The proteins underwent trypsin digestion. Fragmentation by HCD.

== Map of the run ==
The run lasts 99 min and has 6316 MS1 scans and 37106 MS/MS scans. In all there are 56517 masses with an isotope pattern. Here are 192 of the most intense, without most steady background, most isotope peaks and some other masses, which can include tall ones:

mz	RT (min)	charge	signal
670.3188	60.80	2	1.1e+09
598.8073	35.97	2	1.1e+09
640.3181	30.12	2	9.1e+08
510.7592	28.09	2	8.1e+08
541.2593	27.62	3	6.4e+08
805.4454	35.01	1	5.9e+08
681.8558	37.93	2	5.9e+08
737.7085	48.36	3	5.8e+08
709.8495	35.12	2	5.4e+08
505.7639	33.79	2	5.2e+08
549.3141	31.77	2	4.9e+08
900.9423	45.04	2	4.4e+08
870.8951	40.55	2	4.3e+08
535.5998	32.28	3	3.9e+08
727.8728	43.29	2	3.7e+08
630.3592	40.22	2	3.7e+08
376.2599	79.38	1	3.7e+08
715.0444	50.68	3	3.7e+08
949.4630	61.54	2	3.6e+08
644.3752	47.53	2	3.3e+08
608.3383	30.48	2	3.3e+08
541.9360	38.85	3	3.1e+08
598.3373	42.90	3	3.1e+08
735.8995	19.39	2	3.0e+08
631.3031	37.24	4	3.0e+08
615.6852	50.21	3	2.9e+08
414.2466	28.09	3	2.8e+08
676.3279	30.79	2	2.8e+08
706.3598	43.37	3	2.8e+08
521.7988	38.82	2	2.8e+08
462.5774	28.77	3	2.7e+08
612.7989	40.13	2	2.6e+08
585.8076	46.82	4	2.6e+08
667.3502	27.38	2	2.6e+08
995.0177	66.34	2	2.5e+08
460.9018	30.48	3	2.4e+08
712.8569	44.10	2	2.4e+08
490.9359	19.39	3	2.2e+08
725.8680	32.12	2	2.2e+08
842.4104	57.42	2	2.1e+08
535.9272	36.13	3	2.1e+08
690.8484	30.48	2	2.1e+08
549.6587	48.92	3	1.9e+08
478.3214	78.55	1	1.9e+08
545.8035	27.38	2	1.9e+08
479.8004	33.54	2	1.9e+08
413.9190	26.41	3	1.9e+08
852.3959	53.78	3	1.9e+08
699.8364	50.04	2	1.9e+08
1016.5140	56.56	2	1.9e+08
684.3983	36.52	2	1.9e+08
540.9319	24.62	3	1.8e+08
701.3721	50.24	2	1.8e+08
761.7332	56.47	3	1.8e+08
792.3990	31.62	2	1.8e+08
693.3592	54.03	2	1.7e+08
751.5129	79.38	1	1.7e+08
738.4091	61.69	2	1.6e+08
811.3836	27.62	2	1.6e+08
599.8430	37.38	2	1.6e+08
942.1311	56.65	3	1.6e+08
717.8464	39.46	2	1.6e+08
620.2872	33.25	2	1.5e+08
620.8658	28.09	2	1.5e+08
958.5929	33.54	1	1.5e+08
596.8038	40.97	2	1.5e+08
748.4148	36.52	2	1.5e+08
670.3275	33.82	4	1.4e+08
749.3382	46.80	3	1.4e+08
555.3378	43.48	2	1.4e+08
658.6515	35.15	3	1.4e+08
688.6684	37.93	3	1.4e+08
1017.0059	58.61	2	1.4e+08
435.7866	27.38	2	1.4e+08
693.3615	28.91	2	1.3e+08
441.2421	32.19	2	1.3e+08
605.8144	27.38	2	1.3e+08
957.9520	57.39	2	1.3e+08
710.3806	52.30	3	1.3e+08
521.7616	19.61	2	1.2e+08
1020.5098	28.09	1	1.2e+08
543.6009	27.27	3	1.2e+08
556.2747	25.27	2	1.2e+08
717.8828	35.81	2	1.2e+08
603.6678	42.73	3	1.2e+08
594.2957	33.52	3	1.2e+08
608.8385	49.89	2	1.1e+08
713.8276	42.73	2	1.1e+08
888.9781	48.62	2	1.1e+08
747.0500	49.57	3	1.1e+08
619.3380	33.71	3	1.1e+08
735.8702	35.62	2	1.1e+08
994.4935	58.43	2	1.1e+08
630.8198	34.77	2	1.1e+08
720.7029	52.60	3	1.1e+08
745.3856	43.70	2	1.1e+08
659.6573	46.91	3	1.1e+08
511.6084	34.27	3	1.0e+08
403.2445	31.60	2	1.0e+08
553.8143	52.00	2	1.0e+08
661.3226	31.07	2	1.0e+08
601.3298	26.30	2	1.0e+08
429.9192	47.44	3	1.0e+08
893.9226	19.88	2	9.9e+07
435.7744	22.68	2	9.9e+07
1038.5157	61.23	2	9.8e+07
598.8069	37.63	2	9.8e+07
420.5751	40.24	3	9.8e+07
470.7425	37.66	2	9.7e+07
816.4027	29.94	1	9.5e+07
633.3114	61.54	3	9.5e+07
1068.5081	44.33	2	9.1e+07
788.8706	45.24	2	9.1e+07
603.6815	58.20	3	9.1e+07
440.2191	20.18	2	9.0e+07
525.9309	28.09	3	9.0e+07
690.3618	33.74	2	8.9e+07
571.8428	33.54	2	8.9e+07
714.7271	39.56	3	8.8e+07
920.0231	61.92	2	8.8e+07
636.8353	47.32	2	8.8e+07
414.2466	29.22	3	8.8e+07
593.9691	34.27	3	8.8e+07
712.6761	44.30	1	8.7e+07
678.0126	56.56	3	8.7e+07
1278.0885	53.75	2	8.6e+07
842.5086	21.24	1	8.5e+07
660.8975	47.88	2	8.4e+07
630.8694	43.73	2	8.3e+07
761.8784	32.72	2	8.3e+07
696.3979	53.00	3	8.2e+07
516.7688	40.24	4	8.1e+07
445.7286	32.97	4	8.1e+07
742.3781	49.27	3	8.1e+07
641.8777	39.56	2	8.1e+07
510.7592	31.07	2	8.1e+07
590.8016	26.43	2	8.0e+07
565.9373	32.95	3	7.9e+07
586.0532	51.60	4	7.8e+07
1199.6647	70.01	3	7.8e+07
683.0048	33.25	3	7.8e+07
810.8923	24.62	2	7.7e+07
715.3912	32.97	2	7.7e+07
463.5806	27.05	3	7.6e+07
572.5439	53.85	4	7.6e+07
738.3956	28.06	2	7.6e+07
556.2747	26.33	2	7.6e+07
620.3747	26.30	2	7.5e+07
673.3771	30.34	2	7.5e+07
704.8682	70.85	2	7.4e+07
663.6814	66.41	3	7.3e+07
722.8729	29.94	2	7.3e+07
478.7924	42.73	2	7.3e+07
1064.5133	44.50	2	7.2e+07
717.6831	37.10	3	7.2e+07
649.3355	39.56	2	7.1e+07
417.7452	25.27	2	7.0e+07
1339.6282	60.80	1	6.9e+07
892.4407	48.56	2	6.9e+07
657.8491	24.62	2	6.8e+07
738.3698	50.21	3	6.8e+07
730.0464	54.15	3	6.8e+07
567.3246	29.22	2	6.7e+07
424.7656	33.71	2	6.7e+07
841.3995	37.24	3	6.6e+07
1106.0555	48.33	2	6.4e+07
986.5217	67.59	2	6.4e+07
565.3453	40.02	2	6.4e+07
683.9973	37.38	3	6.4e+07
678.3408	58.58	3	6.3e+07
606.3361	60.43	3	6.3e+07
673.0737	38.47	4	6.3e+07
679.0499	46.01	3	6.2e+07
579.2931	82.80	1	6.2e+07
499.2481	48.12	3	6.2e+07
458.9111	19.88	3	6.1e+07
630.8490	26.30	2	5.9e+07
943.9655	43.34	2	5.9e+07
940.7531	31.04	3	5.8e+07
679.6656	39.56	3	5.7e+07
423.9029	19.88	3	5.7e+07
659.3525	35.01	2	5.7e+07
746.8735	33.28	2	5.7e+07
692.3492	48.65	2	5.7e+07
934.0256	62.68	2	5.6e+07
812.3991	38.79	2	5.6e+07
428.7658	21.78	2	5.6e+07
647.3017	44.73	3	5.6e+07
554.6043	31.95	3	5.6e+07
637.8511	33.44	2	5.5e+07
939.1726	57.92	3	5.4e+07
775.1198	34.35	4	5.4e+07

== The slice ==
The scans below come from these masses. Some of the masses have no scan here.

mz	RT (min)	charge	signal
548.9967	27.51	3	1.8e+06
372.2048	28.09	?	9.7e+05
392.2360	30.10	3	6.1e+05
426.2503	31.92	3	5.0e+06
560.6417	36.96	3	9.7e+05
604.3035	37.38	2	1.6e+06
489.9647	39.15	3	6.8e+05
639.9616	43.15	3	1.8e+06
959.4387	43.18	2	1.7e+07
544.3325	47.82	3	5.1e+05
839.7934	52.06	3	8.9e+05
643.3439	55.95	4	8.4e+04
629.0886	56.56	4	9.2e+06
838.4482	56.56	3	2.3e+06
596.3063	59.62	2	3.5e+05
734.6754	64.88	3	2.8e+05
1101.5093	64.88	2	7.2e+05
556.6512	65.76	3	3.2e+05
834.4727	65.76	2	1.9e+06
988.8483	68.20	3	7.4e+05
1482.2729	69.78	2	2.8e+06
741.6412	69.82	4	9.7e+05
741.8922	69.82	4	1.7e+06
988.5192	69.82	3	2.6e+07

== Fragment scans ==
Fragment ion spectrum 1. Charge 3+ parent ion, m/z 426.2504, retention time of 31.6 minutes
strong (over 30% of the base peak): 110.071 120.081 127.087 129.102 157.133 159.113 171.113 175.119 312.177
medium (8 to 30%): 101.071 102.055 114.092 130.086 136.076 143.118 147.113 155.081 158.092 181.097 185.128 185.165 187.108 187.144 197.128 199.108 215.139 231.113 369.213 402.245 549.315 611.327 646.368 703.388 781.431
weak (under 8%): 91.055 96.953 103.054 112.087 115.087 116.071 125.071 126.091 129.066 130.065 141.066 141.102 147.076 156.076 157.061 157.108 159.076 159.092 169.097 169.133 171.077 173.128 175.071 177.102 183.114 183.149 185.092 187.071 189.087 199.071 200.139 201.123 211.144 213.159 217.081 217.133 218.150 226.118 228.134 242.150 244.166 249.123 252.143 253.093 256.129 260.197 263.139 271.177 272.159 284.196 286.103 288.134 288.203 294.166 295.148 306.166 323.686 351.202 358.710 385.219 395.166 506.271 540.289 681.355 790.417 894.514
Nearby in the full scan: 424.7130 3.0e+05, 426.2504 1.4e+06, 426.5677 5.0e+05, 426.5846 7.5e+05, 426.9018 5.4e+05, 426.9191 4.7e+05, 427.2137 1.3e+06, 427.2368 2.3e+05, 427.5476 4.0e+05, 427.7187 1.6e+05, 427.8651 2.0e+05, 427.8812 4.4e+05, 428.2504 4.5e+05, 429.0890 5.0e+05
Peak labels: {"110.071": "Imm-H", "112.087": "Imm-R-NH3", "157.108": "y1-H2O", "157.133": "a2", "158.092": "y1-NH3", "175.119": "y1", "185.128": "b2", "242.150": "internal-GIA", "272.159": "internal-TIG", "284.196": "internal-IGI", "294.166": "y2-H2O", "295.148": "y2-NH3", "306.166": "y5 2+", "312.177": "y2", "369.213": "internal-PTIG", "540.289": "y4", "611.327": "y5", "781.431": "y7", "894.514": "y8"}
Candidates, best first:
  LAPTIGIAIDHR | very high
Further peaks fit a co-eluting peptide: SVSSESGPFNLR [z=3] - b2 187.108, y2 288.203, y3 402.245, y4 549.315, y5 646.368, y6 703.388, y7 790.417

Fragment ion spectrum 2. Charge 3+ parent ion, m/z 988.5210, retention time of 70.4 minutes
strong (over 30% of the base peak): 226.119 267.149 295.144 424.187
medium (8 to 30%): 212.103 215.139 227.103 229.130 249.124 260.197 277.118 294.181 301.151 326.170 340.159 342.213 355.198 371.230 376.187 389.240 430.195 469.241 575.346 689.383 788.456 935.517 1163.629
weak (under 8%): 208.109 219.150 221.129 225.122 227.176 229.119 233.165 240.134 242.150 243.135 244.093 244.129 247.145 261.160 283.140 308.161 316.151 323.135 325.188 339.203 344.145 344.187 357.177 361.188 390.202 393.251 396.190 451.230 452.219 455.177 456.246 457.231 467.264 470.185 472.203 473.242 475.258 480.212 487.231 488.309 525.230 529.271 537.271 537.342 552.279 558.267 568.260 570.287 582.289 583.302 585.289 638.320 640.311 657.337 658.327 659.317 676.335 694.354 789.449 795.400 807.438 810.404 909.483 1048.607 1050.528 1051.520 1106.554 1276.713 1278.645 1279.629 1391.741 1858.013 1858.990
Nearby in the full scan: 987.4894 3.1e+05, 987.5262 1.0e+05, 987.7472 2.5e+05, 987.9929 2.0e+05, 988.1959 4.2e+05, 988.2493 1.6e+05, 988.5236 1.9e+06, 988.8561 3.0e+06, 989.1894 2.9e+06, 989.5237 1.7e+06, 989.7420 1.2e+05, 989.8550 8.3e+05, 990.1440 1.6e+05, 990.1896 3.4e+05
Peak labels: {"212.103": "internal-NP", "215.139": "internal-IT", "219.150": "internal-FV-CO", "225.122": "internal-EI-H2O", "226.119": "internal-PQ", "227.103": "internal-PE", "229.119": "internal-DL", "233.165": "internal-IF-CO", "242.150": "internal-QL", "243.135": "internal-EI", "244.093": "internal-QD", "247.145": "internal-FV", "249.124": "internal-FE-CO", "260.197": "y2", "261.160": "internal-IF", "267.149": "a2", "277.118": "internal-FE", "283.140": "internal-VNS-H2O", "295.144": "b2", "301.151": "internal-VNS", "316.151": "internal-SVE", "339.203": "internal-PQL", "340.159": "internal-NPQ", "344.145": "internal-DLD", "355.198": "internal-PEK", "357.177": "internal-LQD", "361.188": "internal-FVN", "371.230": "y3-H2O", "376.187": "internal-DIF", "389.240": "y3", "390.202": "internal-FEI", "396.190": "a3", "424.187": "b3", "430.195": "internal-NSVE", "456.246": "internal-TPEK", "457.231": "internal-DLDI", "467.264": "internal-PQLQ", "469.241": "internal-PEKN", "472.203": "internal-QDLD", "475.258": "internal-DIFV", "488.309": "y4", "537.271": "b4", "575.346": "y5", "582.289": "internal-PQLQD", "638.320": "b5", "657.337": "b11-H2O 2+", "689.383": "y6", "694.354": "internal-PEKNPQ", "788.456": "y7", "935.517": "y8", "1048.607": "y9", "1106.554": "b9", "1163.629": "y10", "1276.713": "y11", "1391.741": "y12", "1858.013": "y16"}
Candidates, best first:
  FFEITPEKNPQLQDLDIFVNSVEIK | very high

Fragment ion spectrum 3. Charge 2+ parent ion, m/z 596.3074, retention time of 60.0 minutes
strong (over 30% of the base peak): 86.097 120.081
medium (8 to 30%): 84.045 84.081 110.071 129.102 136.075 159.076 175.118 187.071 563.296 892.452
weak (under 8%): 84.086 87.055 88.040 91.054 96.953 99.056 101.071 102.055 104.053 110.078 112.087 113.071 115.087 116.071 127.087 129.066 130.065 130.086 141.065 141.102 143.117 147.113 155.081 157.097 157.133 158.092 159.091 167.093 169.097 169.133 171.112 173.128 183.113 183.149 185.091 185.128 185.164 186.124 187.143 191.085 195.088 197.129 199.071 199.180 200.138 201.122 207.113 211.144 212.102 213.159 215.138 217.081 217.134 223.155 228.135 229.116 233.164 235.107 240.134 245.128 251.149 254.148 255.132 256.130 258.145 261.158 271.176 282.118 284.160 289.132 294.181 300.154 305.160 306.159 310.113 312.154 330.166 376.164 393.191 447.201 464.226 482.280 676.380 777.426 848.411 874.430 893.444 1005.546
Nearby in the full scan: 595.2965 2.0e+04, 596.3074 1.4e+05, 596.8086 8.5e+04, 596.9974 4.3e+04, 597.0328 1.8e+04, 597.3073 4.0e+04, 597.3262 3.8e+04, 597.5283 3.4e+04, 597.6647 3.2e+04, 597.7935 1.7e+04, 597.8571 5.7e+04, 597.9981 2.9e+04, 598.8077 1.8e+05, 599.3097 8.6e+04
Peak labels: {"86.097": "Imm-L/I", "88.040": "a1", "104.053": "Imm-M", "112.087": "Imm-R-NH3", "143.117": "internal-VA-CO", "157.133": "internal-AI-CO", "158.092": "y1-NH3", "159.076": "a2", "171.112": "internal-VA", "175.118": "y1", "185.128": "internal-AI", "185.164": "internal-IV-CO", "187.071": "b2", "187.143": "internal-TI-CO", "197.129": "internal-TI-H2O", "199.071": "internal-DT-H2O", "201.122": "internal-ID-CO", "213.159": "internal-IV", "215.138": "internal-TI", "217.081": "internal-DT", "229.116": "internal-ID", "240.134": "internal-VAS-H2O", "258.145": "internal-VAS", "289.132": "y2-NH3", "300.154": "b3", "306.159": "y2", "312.154": "internal-IDT-H2O", "330.166": "internal-IDT", "376.164": "y3-NH3", "393.191": "y3", "447.201": "y4-NH3", "464.226": "y4", "563.296": "y5", "676.380": "y6", "777.426": "y7", "892.452": "y8", "1005.546": "y9"}
Candidates, best first:
  DAIDTIVASMR | very high

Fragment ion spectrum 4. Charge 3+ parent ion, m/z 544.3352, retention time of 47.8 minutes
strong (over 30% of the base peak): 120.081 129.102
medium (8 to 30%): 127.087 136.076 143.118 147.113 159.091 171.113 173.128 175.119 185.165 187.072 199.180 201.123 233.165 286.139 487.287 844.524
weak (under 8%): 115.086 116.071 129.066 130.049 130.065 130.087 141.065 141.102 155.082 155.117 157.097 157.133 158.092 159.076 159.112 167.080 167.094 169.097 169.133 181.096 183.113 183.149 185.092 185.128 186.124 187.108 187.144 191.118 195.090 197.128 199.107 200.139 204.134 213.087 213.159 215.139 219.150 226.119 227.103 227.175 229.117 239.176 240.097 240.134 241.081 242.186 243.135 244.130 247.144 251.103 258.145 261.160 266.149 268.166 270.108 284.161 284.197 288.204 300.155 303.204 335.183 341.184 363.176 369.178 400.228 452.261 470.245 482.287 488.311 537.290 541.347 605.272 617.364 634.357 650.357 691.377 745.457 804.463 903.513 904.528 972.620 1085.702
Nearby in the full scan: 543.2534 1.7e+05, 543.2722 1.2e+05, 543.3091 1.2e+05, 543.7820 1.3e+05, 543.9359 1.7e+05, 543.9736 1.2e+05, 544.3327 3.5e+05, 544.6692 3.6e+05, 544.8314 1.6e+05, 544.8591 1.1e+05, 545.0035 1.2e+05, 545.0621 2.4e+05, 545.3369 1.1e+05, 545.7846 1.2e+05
Peak labels: {"120.081": "Imm-F", "158.092": "y1-NH3", "175.119": "y1", "233.165": "a2", "261.160": "b2", "286.139": "internal-GEV", "288.204": "y2", "300.155": "internal-LGE", "617.364": "y5", "745.457": "y6", "844.524": "y7", "972.620": "y8", "1085.702": "y9"}
Candidates, best first:
  FLGEVLKVKESIIR | very high

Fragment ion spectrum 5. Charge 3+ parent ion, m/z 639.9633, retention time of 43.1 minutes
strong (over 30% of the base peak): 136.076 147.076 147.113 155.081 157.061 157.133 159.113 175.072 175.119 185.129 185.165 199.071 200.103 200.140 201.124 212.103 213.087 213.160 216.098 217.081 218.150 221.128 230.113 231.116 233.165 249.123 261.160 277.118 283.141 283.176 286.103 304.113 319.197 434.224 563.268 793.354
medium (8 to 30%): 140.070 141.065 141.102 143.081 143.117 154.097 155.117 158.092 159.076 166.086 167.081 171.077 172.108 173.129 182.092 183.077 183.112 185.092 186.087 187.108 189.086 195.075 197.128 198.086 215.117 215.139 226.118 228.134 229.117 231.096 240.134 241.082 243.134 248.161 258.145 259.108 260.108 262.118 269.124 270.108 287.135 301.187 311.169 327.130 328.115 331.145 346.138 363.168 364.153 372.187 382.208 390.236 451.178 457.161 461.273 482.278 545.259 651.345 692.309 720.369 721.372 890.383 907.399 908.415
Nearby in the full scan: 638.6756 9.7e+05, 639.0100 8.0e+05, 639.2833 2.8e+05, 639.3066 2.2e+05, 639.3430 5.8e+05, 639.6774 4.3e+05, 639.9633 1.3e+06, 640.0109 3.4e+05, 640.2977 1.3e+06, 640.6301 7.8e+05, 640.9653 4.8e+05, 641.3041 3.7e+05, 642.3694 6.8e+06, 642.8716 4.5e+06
Peak labels: {"147.076": "a2", "147.113": "y1", "157.061": "b2-H2O", "175.072": "b2", "200.140": "y2-H2O", "201.124": "y2-NH3", "218.150": "y2", "286.103": "b3-H2O", "301.187": "y3-H2O", "304.113": "b3", "319.197": "y3", "346.138": "internal-SEF-H2O", "363.168": "internal-TFN", "364.153": "internal-SEF", "434.224": "y4", "451.178": "b4", "545.259": "y5-H2O", "563.268": "y5", "692.309": "y6", "793.354": "y7", "907.399": "y8"}
Candidates, best first:
  SSEFLAQTFNTEEDTAK | very high

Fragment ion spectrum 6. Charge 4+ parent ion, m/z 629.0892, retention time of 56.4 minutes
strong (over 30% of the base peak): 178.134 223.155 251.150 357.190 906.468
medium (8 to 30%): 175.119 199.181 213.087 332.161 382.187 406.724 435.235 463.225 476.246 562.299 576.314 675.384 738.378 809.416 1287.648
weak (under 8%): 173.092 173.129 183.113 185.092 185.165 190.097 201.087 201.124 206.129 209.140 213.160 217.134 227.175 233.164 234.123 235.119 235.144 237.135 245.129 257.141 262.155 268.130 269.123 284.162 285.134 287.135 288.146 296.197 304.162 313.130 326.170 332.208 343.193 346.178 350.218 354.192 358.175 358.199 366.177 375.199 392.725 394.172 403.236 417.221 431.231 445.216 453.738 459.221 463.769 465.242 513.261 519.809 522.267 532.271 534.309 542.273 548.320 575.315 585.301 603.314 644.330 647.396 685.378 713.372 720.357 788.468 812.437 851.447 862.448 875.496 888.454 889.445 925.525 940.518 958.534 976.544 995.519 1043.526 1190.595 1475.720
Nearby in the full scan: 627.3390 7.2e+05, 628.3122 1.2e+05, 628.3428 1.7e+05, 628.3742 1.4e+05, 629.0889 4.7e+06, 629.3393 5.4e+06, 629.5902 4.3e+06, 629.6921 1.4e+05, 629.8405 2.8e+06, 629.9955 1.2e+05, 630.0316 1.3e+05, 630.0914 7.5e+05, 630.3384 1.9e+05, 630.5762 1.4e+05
Peak labels: {"173.092": "internal-TA", "173.129": "internal-IS-CO", "175.119": "y1", "183.113": "internal-IS-H2O", "185.092": "internal-PD-CO", "185.165": "internal-VL-CO", "199.181": "internal-LI-CO", "201.087": "internal-AE", "201.124": "internal-IS", "209.140": "internal-HV-CO", "213.087": "internal-PD", "213.160": "internal-VL", "217.134": "internal-PF-CO", "223.155": "a2", "227.175": "internal-LI", "235.119": "internal-HP", "237.135": "internal-HV", "245.129": "internal-PF", "251.150": "b2", "257.141": "internal-FH-CO", "285.134": "internal-FH", "287.135": "y2-NH3", "304.162": "y2", "326.170": "internal-IPD", "332.161": "internal-PAY", "346.178": "internal-TPF", "350.218": "internal-LHV", "357.190": "b6 2+", "358.175": "y3-NH3", "366.177": "internal-DLH", "375.199": "y3", "382.187": "internal-PFH", "406.724": "b7 2+", "431.231": "internal-PAYV", "435.235": "a4", "445.216": "b4-H2O", "453.738": "y8 2+", "459.221": "y4-NH3", "463.225": "b4", "465.242": "internal-DLHV", "476.246": "y4", "513.261": "y9-H2O 2+", "519.809": "b9 2+", "522.267": "y9 2+", "548.320": "a5", "562.299": "internal-PDLHV", "575.315": "y5", "576.314": "b5", "603.314": "internal-PAYVTA", "644.330": "y11 2+", "675.384": "internal-PDLHVL", "685.378": "a6", "713.372": "b6", "738.378": "y6", "809.416": "y7", "812.437": "b7", "851.447": "y15 2+", "888.454": "y8-H2O", "889.445": "y8-NH3", "906.468": "y8", "925.525": "b8", "1043.526": "y9", "1190.595": "y10", "1287.648": "y11", "1475.720": "y13"}
Candidates, best first:
  HIPDLHVLISTPFHPAYVTAER | very high

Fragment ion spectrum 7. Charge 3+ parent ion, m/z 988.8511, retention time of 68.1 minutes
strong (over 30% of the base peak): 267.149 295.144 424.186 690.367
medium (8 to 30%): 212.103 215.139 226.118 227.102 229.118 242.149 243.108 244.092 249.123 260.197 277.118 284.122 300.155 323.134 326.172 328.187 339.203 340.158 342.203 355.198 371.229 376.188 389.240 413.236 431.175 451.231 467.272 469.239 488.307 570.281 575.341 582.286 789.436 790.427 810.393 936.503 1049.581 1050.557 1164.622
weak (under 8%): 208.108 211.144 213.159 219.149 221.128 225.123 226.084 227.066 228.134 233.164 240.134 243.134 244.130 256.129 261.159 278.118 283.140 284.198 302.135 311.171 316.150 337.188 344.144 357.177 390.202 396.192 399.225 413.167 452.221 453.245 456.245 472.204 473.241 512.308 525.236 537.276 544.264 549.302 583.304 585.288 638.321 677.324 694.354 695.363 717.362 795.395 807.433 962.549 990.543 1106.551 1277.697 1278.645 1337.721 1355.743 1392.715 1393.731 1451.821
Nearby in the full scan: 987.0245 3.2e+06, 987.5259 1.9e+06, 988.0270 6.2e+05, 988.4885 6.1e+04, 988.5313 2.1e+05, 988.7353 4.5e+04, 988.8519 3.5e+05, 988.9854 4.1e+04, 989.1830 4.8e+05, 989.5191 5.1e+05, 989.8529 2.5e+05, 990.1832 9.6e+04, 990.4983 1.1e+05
Compared with scan 2, this peptide measures about 0.99 Da heavier. Recurring here: that scan's b3, b4, b5, b9, y2, y3, y4 and y5. Shifted by that mass: scan 2's y6 to 690.367, y7 to 789.436, y8 to 936.503, y9 to 1049.581, y10 to 1164.622.
Peak labels: {"260.197": "y2", "267.149": "a2", "284.122": "internal-VN(deam)S-H2O", "295.144": "b2", "302.135": "internal-VN(deam)S", "316.150": "internal-SVE", "337.188": "internal-PEK-H2O", "339.203": "internal-PQL", "342.203": "internal-LDI", "344.144": "internal-DLD", "355.198": "internal-PEK", "357.177": "internal-LQD", "371.229": "y3-H2O", "376.188": "internal-DIF", "389.240": "y3", "390.202": "internal-FEI", "396.192": "a3", "424.186": "b3", "431.175": "internal-N(deam)SVE", "453.245": "internal-NPQL", "456.245": "internal-TPEK", "469.239": "internal-PEKN", "472.204": "internal-QDLD", "488.307": "y4", "537.276": "b4", "575.341": "y5", "582.286": "internal-PQLQD", "638.321": "b5", "690.367": "y6", "694.354": "internal-PEKNPQ", "717.362": "b6-H2O", "789.436": "y7", "936.503": "y8", "1049.581": "y9", "1106.551": "b9", "1164.622": "y10", "1277.697": "y11", "1392.715": "y12"}
Candidates, best first:
  FFEITPEKNPQLQDLDIFVN(deam)SVEIK | very high

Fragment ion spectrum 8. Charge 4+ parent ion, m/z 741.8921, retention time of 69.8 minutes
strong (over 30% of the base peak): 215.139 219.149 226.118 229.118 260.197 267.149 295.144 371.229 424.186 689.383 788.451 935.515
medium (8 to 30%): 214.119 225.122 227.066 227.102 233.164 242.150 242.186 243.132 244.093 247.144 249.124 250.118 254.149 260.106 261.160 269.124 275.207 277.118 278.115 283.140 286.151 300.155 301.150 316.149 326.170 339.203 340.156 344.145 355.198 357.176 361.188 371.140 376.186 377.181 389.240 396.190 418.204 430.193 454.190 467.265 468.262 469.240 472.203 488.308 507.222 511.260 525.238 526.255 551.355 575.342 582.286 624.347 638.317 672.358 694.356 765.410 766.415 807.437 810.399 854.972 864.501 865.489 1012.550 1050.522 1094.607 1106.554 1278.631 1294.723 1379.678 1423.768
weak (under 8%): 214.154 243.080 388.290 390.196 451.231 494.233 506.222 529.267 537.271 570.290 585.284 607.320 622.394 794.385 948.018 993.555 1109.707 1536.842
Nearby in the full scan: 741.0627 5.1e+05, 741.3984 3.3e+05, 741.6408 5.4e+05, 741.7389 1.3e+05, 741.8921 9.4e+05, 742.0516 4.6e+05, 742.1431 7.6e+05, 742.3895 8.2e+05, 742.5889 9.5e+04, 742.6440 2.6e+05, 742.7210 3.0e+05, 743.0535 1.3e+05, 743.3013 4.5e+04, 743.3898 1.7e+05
Peak labels: {"242.186": "y2-H2O", "260.197": "y2", "267.149": "a2", "283.140": "internal-VNS-H2O", "295.144": "b2", "301.150": "internal-VNS", "316.149": "internal-SVE", "339.203": "internal-PQL", "344.145": "internal-DLD", "355.198": "internal-PEK", "357.176": "internal-LQD", "361.188": "internal-FVN", "371.229": "y3-H2O", "376.186": "internal-DIF", "389.240": "y3", "396.190": "a3", "424.186": "b3", "430.193": "internal-NSVE", "467.265": "internal-PQLQ", "468.262": "y8 2+", "469.240": "internal-PEKN", "472.203": "internal-QDLD", "488.308": "y4", "537.271": "b4", "575.342": "y5", "582.286": "internal-PQLQD", "638.317": "b5", "672.358": "y6-NH3", "689.383": "y6", "694.356": "internal-PEKNPQ", "788.451": "y7", "935.515": "y8", "1106.554": "b9"}
Candidates, best first:
  FFEITPEKNPQLQDLDIFVNSVEIK as its M+1 isotope | very high

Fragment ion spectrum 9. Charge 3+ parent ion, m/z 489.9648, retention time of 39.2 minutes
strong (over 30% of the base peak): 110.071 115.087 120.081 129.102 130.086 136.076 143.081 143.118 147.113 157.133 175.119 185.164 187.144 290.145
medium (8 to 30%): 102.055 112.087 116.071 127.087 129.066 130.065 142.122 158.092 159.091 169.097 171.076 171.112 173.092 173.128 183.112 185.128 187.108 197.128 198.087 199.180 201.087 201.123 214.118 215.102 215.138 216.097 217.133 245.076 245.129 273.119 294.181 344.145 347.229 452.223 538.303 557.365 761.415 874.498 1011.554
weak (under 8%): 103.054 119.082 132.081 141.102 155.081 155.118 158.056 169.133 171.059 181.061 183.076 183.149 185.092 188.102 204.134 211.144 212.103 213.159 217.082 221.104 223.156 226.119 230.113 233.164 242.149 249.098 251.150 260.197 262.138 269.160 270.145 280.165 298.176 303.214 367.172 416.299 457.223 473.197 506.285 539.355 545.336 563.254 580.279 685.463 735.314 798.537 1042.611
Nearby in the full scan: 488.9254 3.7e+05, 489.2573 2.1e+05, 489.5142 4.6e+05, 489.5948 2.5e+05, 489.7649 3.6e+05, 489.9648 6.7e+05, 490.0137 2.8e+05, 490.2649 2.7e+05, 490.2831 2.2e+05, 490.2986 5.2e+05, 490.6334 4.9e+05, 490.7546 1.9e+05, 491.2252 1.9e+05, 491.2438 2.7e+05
Peak labels: {"102.055": "Imm-E", "115.087": "a2", "129.102": "y1-H2O", "130.086": "y1-NH3", "143.081": "b2", "147.113": "y1", "214.118": "b3", "260.197": "y2", "347.229": "y3", "539.355": "y5-H2O", "557.365": "y5", "685.463": "y6", "798.537": "y7", "1042.611": "y9"}
Candidates, best first:
  AAAIVDEIKPISIK | very high

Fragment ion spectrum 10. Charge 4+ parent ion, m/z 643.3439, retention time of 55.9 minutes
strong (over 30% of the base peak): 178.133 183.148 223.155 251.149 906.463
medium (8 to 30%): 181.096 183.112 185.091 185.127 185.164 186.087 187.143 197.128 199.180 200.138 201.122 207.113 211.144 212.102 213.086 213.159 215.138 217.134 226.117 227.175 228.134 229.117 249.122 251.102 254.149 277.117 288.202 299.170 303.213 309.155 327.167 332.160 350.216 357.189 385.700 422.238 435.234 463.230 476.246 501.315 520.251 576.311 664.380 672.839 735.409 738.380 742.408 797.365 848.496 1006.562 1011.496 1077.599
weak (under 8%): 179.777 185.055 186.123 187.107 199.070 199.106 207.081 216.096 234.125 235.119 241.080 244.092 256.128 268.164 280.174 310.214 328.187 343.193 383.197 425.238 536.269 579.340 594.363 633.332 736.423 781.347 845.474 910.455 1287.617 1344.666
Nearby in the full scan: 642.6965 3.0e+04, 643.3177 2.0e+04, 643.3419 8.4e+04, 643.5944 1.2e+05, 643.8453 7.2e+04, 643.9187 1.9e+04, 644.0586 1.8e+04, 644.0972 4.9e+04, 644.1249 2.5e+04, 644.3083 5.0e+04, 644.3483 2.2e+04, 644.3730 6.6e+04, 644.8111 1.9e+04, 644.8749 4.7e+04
Peak labels: {"223.155": "a2", "251.149": "b2", "332.160": "internal-PAY", "350.216": "internal-LHV", "357.189": "b6 2+", "435.234": "a4", "463.230": "b4", "476.246": "y4", "576.311": "b5", "672.839": "y11 2+", "738.380": "y6", "906.463": "y8", "1344.666": "y11"}
Candidates, best first:
  HIPDLHVLISTPFH(cam)PAYVTAER | very low

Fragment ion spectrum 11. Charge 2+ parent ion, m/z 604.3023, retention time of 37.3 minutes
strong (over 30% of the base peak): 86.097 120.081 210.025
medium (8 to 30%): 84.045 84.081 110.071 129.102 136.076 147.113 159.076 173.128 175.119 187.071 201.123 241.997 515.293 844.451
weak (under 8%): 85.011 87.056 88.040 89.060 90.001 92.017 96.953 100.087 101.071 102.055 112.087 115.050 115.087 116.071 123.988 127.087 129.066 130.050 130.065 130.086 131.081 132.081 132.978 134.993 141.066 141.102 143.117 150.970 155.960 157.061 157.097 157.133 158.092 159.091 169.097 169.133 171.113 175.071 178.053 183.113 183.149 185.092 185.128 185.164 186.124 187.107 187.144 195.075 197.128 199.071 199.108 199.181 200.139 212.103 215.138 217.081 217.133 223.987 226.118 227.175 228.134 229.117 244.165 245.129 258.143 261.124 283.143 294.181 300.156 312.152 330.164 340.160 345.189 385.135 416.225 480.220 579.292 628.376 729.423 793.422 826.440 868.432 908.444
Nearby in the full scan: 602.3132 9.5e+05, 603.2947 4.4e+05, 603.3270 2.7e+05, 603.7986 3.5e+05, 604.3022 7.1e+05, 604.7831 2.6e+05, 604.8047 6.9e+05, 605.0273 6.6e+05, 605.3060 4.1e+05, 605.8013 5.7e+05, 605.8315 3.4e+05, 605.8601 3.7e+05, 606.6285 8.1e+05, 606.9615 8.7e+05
Relative to scan 3, the neutral mass is about 15.99 Da heavier. Shared peaks include that scan's b2, b3 and y1. Moved by the same mass: scan 3's y4 to 480.220, y5 to 579.292, y7 to 793.422, y8 to 908.444.
Peak labels: {"86.097": "Imm-L/I", "88.040": "a1", "112.087": "Imm-R-NH3", "158.092": "y1-NH3", "159.076": "a2", "175.119": "y1", "187.071": "b2", "258.143": "internal-VAS", "300.156": "b3", "312.152": "internal-IDT-H2O", "330.164": "internal-IDT", "345.189": "y3-CH4SO", "416.225": "y4-CH4SO", "480.220": "y4", "515.293": "y5-CH4SO", "579.292": "y5", "628.376": "y6-CH4SO", "729.423": "y7-CH4SO", "793.422": "y7", "844.451": "y8-CH4SO", "868.432": "b9-H2O", "908.444": "y8"}
Candidates, best first:
  DAIDTIVASM(ox)R | high

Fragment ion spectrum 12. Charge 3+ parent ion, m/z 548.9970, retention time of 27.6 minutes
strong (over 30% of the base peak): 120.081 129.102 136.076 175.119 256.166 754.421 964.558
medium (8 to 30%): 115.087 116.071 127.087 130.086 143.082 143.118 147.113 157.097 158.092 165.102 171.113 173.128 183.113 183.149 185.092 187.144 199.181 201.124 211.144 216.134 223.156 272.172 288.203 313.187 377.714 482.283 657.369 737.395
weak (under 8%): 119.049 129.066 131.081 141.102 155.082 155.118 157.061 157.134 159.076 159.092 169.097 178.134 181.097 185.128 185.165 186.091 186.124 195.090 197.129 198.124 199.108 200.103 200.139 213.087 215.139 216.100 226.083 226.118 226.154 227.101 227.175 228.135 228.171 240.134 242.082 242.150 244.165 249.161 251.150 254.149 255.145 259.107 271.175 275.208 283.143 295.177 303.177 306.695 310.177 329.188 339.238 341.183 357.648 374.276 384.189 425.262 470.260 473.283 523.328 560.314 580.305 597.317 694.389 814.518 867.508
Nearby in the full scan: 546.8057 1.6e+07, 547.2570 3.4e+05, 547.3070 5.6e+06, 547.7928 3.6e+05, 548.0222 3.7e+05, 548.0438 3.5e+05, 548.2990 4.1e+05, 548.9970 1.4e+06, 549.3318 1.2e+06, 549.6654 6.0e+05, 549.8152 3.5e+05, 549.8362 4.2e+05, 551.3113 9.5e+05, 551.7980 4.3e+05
Peak labels: {"115.087": "a2", "143.082": "b2", "158.092": "y1-NH3", "175.119": "y1", "228.171": "a3", "256.166": "b3", "295.177": "internal-PSK-H2O", "313.187": "internal-PSK", "329.188": "y6 2+", "339.238": "internal-KPL", "377.714": "y7 2+", "384.189": "internal-PSQA", "473.283": "y4", "523.328": "internal-PSKPL", "560.314": "y5", "580.305": "internal-PPSQAV", "657.369": "y6", "737.395": "y7-NH3", "754.421": "y7", "867.508": "y8", "964.558": "y9"}
Candidates, best first:
  AALLPSKPLPPSQAVR | very high

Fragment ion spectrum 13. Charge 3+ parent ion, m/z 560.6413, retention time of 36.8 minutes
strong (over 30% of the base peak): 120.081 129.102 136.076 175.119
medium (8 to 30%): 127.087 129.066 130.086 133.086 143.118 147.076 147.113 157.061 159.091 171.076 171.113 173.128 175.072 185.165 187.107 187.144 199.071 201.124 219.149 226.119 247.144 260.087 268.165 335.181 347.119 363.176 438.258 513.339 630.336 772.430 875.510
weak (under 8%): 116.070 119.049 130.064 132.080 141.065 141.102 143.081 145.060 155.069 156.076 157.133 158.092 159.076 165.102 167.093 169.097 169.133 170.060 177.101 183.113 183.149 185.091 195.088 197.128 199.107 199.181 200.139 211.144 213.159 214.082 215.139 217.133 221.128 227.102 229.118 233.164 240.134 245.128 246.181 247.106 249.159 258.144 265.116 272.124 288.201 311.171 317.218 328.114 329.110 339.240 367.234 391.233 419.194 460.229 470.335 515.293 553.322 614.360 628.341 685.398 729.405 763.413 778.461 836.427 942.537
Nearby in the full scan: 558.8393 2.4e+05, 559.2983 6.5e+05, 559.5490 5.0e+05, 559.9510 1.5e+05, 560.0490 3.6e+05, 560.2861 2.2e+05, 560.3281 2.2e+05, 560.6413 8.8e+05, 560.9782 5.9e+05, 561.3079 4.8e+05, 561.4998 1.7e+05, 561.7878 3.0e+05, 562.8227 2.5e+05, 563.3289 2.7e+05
Peak labels: {"120.081": "Imm-F", "129.102": "y1-H2O", "130.086": "y1-NH3", "147.076": "a2", "147.113": "y1", "157.061": "b2-H2O", "175.072": "b2", "214.082": "b3-H2O", "226.119": "internal-PAG", "246.181": "y2", "260.087": "internal-SGD", "268.165": "internal-PVA", "272.124": "internal-GDV", "317.218": "y3", "329.110": "b4-H2O", "347.119": "b4", "363.176": "internal-PAGH", "367.234": "internal-PVAV", "419.194": "internal-GDVF", "438.258": "y9 2+", "460.229": "internal-PAGHP", "513.339": "y5", "778.461": "y8", "875.510": "y9"}
Candidates, best first:
  SSGDVFVIPAGHPVAVK | very high

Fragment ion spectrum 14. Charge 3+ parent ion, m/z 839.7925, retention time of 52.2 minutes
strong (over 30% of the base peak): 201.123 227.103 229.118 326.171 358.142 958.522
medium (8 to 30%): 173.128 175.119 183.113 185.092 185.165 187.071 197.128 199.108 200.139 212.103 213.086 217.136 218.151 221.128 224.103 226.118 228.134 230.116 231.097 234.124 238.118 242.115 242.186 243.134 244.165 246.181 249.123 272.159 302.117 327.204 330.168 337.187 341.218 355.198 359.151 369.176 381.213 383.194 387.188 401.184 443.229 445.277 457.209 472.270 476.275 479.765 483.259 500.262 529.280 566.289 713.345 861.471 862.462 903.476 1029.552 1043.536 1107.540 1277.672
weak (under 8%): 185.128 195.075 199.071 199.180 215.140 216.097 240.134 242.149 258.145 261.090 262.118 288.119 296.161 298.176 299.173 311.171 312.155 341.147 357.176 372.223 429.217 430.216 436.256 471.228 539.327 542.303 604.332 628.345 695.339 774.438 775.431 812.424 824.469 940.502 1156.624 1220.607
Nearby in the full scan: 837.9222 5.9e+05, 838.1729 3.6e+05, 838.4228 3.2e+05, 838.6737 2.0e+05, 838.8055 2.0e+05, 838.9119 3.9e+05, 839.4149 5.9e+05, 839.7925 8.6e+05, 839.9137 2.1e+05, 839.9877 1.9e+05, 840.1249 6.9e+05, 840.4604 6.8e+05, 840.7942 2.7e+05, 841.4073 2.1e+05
Peak labels: {"201.123": "a2", "224.103": "internal-PSG-H2O", "229.118": "b2", "240.134": "internal-SGL-H2O", "242.115": "internal-PSG", "246.181": "y2", "258.145": "internal-SGL", "272.159": "internal-TGI", "288.119": "internal-ETG", "299.173": "internal-GLQ", "302.117": "internal-PGM(ox)", "312.155": "b3-H2O", "330.168": "b3", "355.198": "internal-PSGL", "369.176": "b4-H2O", "387.188": "b4", "401.184": "internal-PGM(ox)V", "430.216": "internal-KPGM(ox)", "476.275": "y4", "479.765": "y9 2+", "483.259": "internal-PSGLQ", "604.332": "y5", "774.438": "y7", "861.471": "y8", "940.502": "y9-H2O", "958.522": "y9", "1029.552": "y10", "1277.672": "y12"}
Candidates, best first:
  VETGIIKPGM(ox)VVTFAPSGLQTEVK | very high
Further peaks fit a co-eluting peptide: VPEMIGM(ox)SELENLAK [z=2] - b2 197.128, y2 218.151, b3 326.171, y4 445.277, b4 457.209, y8 903.476, y10 1107.540

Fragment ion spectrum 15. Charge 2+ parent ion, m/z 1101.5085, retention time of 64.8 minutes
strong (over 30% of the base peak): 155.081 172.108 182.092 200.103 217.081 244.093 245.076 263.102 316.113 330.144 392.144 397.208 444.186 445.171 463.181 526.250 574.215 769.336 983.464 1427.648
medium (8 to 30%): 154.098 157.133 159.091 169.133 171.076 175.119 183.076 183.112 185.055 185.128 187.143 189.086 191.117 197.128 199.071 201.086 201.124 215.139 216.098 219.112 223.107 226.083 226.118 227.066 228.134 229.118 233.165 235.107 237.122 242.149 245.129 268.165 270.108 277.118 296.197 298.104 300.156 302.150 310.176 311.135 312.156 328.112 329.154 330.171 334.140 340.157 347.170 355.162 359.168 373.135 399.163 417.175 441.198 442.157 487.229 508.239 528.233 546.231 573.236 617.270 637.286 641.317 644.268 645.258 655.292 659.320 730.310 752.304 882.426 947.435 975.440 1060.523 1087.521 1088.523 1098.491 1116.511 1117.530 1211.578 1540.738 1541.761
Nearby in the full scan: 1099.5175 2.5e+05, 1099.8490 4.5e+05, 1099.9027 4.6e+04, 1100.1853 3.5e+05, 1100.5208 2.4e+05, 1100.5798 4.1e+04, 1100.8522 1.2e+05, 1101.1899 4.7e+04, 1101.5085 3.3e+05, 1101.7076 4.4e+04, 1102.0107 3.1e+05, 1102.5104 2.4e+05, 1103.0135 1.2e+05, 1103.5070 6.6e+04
Peak labels: {"172.108": "a2", "182.092": "b2-H2O", "183.076": "b2-NH3", "200.103": "b2", "298.104": "internal-DEA-H2O", "310.176": "y2", "316.113": "internal-DEA", "330.144": "b3-NH3", "334.140": "internal-AFD", "347.170": "b3", "373.135": "internal-NEE", "392.144": "internal-FDE", "397.208": "y3", "444.186": "b4-H2O", "445.171": "b4-NH3", "463.181": "internal-AFDE", "508.239": "y4-H2O", "526.250": "y4", "573.236": "b5-H2O", "574.215": "b5-NH3", "637.286": "y5-H2O", "644.268": "b6-H2O", "655.292": "y5", "752.304": "y6-NH3", "769.336": "y6", "882.426": "y7", "983.464": "y8", "1098.491": "y9", "1211.578": "y10", "1427.648": "y12", "1540.738": "y13"}
Candidates, best first:
  QAFDEAISELDTLNEESYK | very high

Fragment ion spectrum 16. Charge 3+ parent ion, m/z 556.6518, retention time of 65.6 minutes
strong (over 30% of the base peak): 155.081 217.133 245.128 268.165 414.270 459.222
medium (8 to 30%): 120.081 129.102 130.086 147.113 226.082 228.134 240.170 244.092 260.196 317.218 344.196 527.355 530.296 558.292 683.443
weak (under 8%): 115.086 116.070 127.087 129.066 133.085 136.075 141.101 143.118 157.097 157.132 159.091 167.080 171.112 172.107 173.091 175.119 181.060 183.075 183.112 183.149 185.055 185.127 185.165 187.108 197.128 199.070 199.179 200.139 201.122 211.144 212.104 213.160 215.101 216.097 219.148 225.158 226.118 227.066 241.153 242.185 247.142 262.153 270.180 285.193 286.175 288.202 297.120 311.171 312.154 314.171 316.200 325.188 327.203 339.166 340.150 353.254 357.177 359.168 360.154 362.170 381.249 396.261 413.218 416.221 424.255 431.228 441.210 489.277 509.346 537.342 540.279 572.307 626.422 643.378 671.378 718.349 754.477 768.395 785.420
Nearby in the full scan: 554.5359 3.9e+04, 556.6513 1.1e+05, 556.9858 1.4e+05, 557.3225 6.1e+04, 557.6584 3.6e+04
Peak labels: {"120.081": "Imm-F", "127.087": "internal-PG-CO", "129.066": "internal-AG", "129.102": "y1-H2O", "130.086": "y1-NH3", "143.118": "internal-GI-CO", "147.113": "y1", "155.081": "internal-PG", "157.097": "internal-GV", "171.112": "internal-GI", "183.149": "internal-LP-CO", "185.165": "internal-VL-CO", "187.108": "internal-VD-CO", "200.139": "internal-LN-CO", "211.144": "internal-LP", "213.160": "internal-VL", "215.101": "internal-VD", "216.097": "internal-NE-CO", "217.133": "a2", "219.148": "internal-FV-CO", "226.082": "internal-NE-H2O", "228.134": "internal-LN", "242.185": "y2-H2O", "244.092": "internal-NE", "245.128": "b2", "247.142": "internal-FV", "260.196": "y2", "268.165": "internal-LPG", "270.180": "internal-GVL", "314.171": "internal-VDV", "316.200": "a3", "317.218": "y3", "327.203": "internal-VLN", "339.166": "internal-LNE-H2O", "344.196": "b3", "357.177": "internal-LNE", "362.170": "internal-FVD", "381.249": "internal-LPGI", "396.261": "y4-H2O", "414.270": "y4", "431.228": "a4", "441.210": "b4-H2O", "459.222": "b4", "527.355": "y5", "530.296": "a5", "540.279": "b5-H2O", "558.292": "b5", "626.422": "y6", "643.378": "a6", "671.378": "b6", "683.443": "y7", "754.477": "y8", "768.395": "b7-NH3", "785.420": "b7"}
Candidates, best first:
  PFVDVLNEAGVLPGIK | very high

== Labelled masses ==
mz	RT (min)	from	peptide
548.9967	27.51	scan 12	AALLPSKPLPPSQAVR
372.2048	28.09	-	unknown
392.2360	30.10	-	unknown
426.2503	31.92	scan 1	LAPTIGIAIDHR
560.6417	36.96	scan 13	SSGDVFVIPAGHPVAVK
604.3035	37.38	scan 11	DAIDTIVASM(ox)R
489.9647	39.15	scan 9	AAAIVDEIKPISIK
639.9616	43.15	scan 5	SSEFLAQTFNTEEDTAK
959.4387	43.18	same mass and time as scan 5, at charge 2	SSEFLAQTFNTEEDTAK
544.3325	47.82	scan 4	FLGEVLKVKESIIR
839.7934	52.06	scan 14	VETGIIKPGM(ox)VVTFAPSGLQTEVK
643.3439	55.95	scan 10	HIPDLHVLISTPFH(cam)PAYVTAER (only a guess)
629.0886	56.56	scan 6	HIPDLHVLISTPFHPAYVTAER
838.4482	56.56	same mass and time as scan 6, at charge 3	HIPDLHVLISTPFHPAYVTAER
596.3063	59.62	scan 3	DAIDTIVASMR
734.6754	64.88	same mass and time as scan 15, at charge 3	QAFDEAISELDTLNEESYK
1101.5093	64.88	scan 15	QAFDEAISELDTLNEESYK
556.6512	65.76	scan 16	PFVDVLNEAGVLPGIK
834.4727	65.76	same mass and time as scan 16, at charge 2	PFVDVLNEAGVLPGIK
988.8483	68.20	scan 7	FFEITPEKNPQLQDLDIFVN(deam)SVEIK
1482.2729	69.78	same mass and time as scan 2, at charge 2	FFEITPEKNPQLQDLDIFVNSVEIK
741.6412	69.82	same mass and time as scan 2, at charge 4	FFEITPEKNPQLQDLDIFVNSVEIK
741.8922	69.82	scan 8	FFEITPEKNPQLQDLDIFVNSVEIK as its M+1 isotope
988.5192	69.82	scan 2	FFEITPEKNPQLQDLDIFVNSVEIK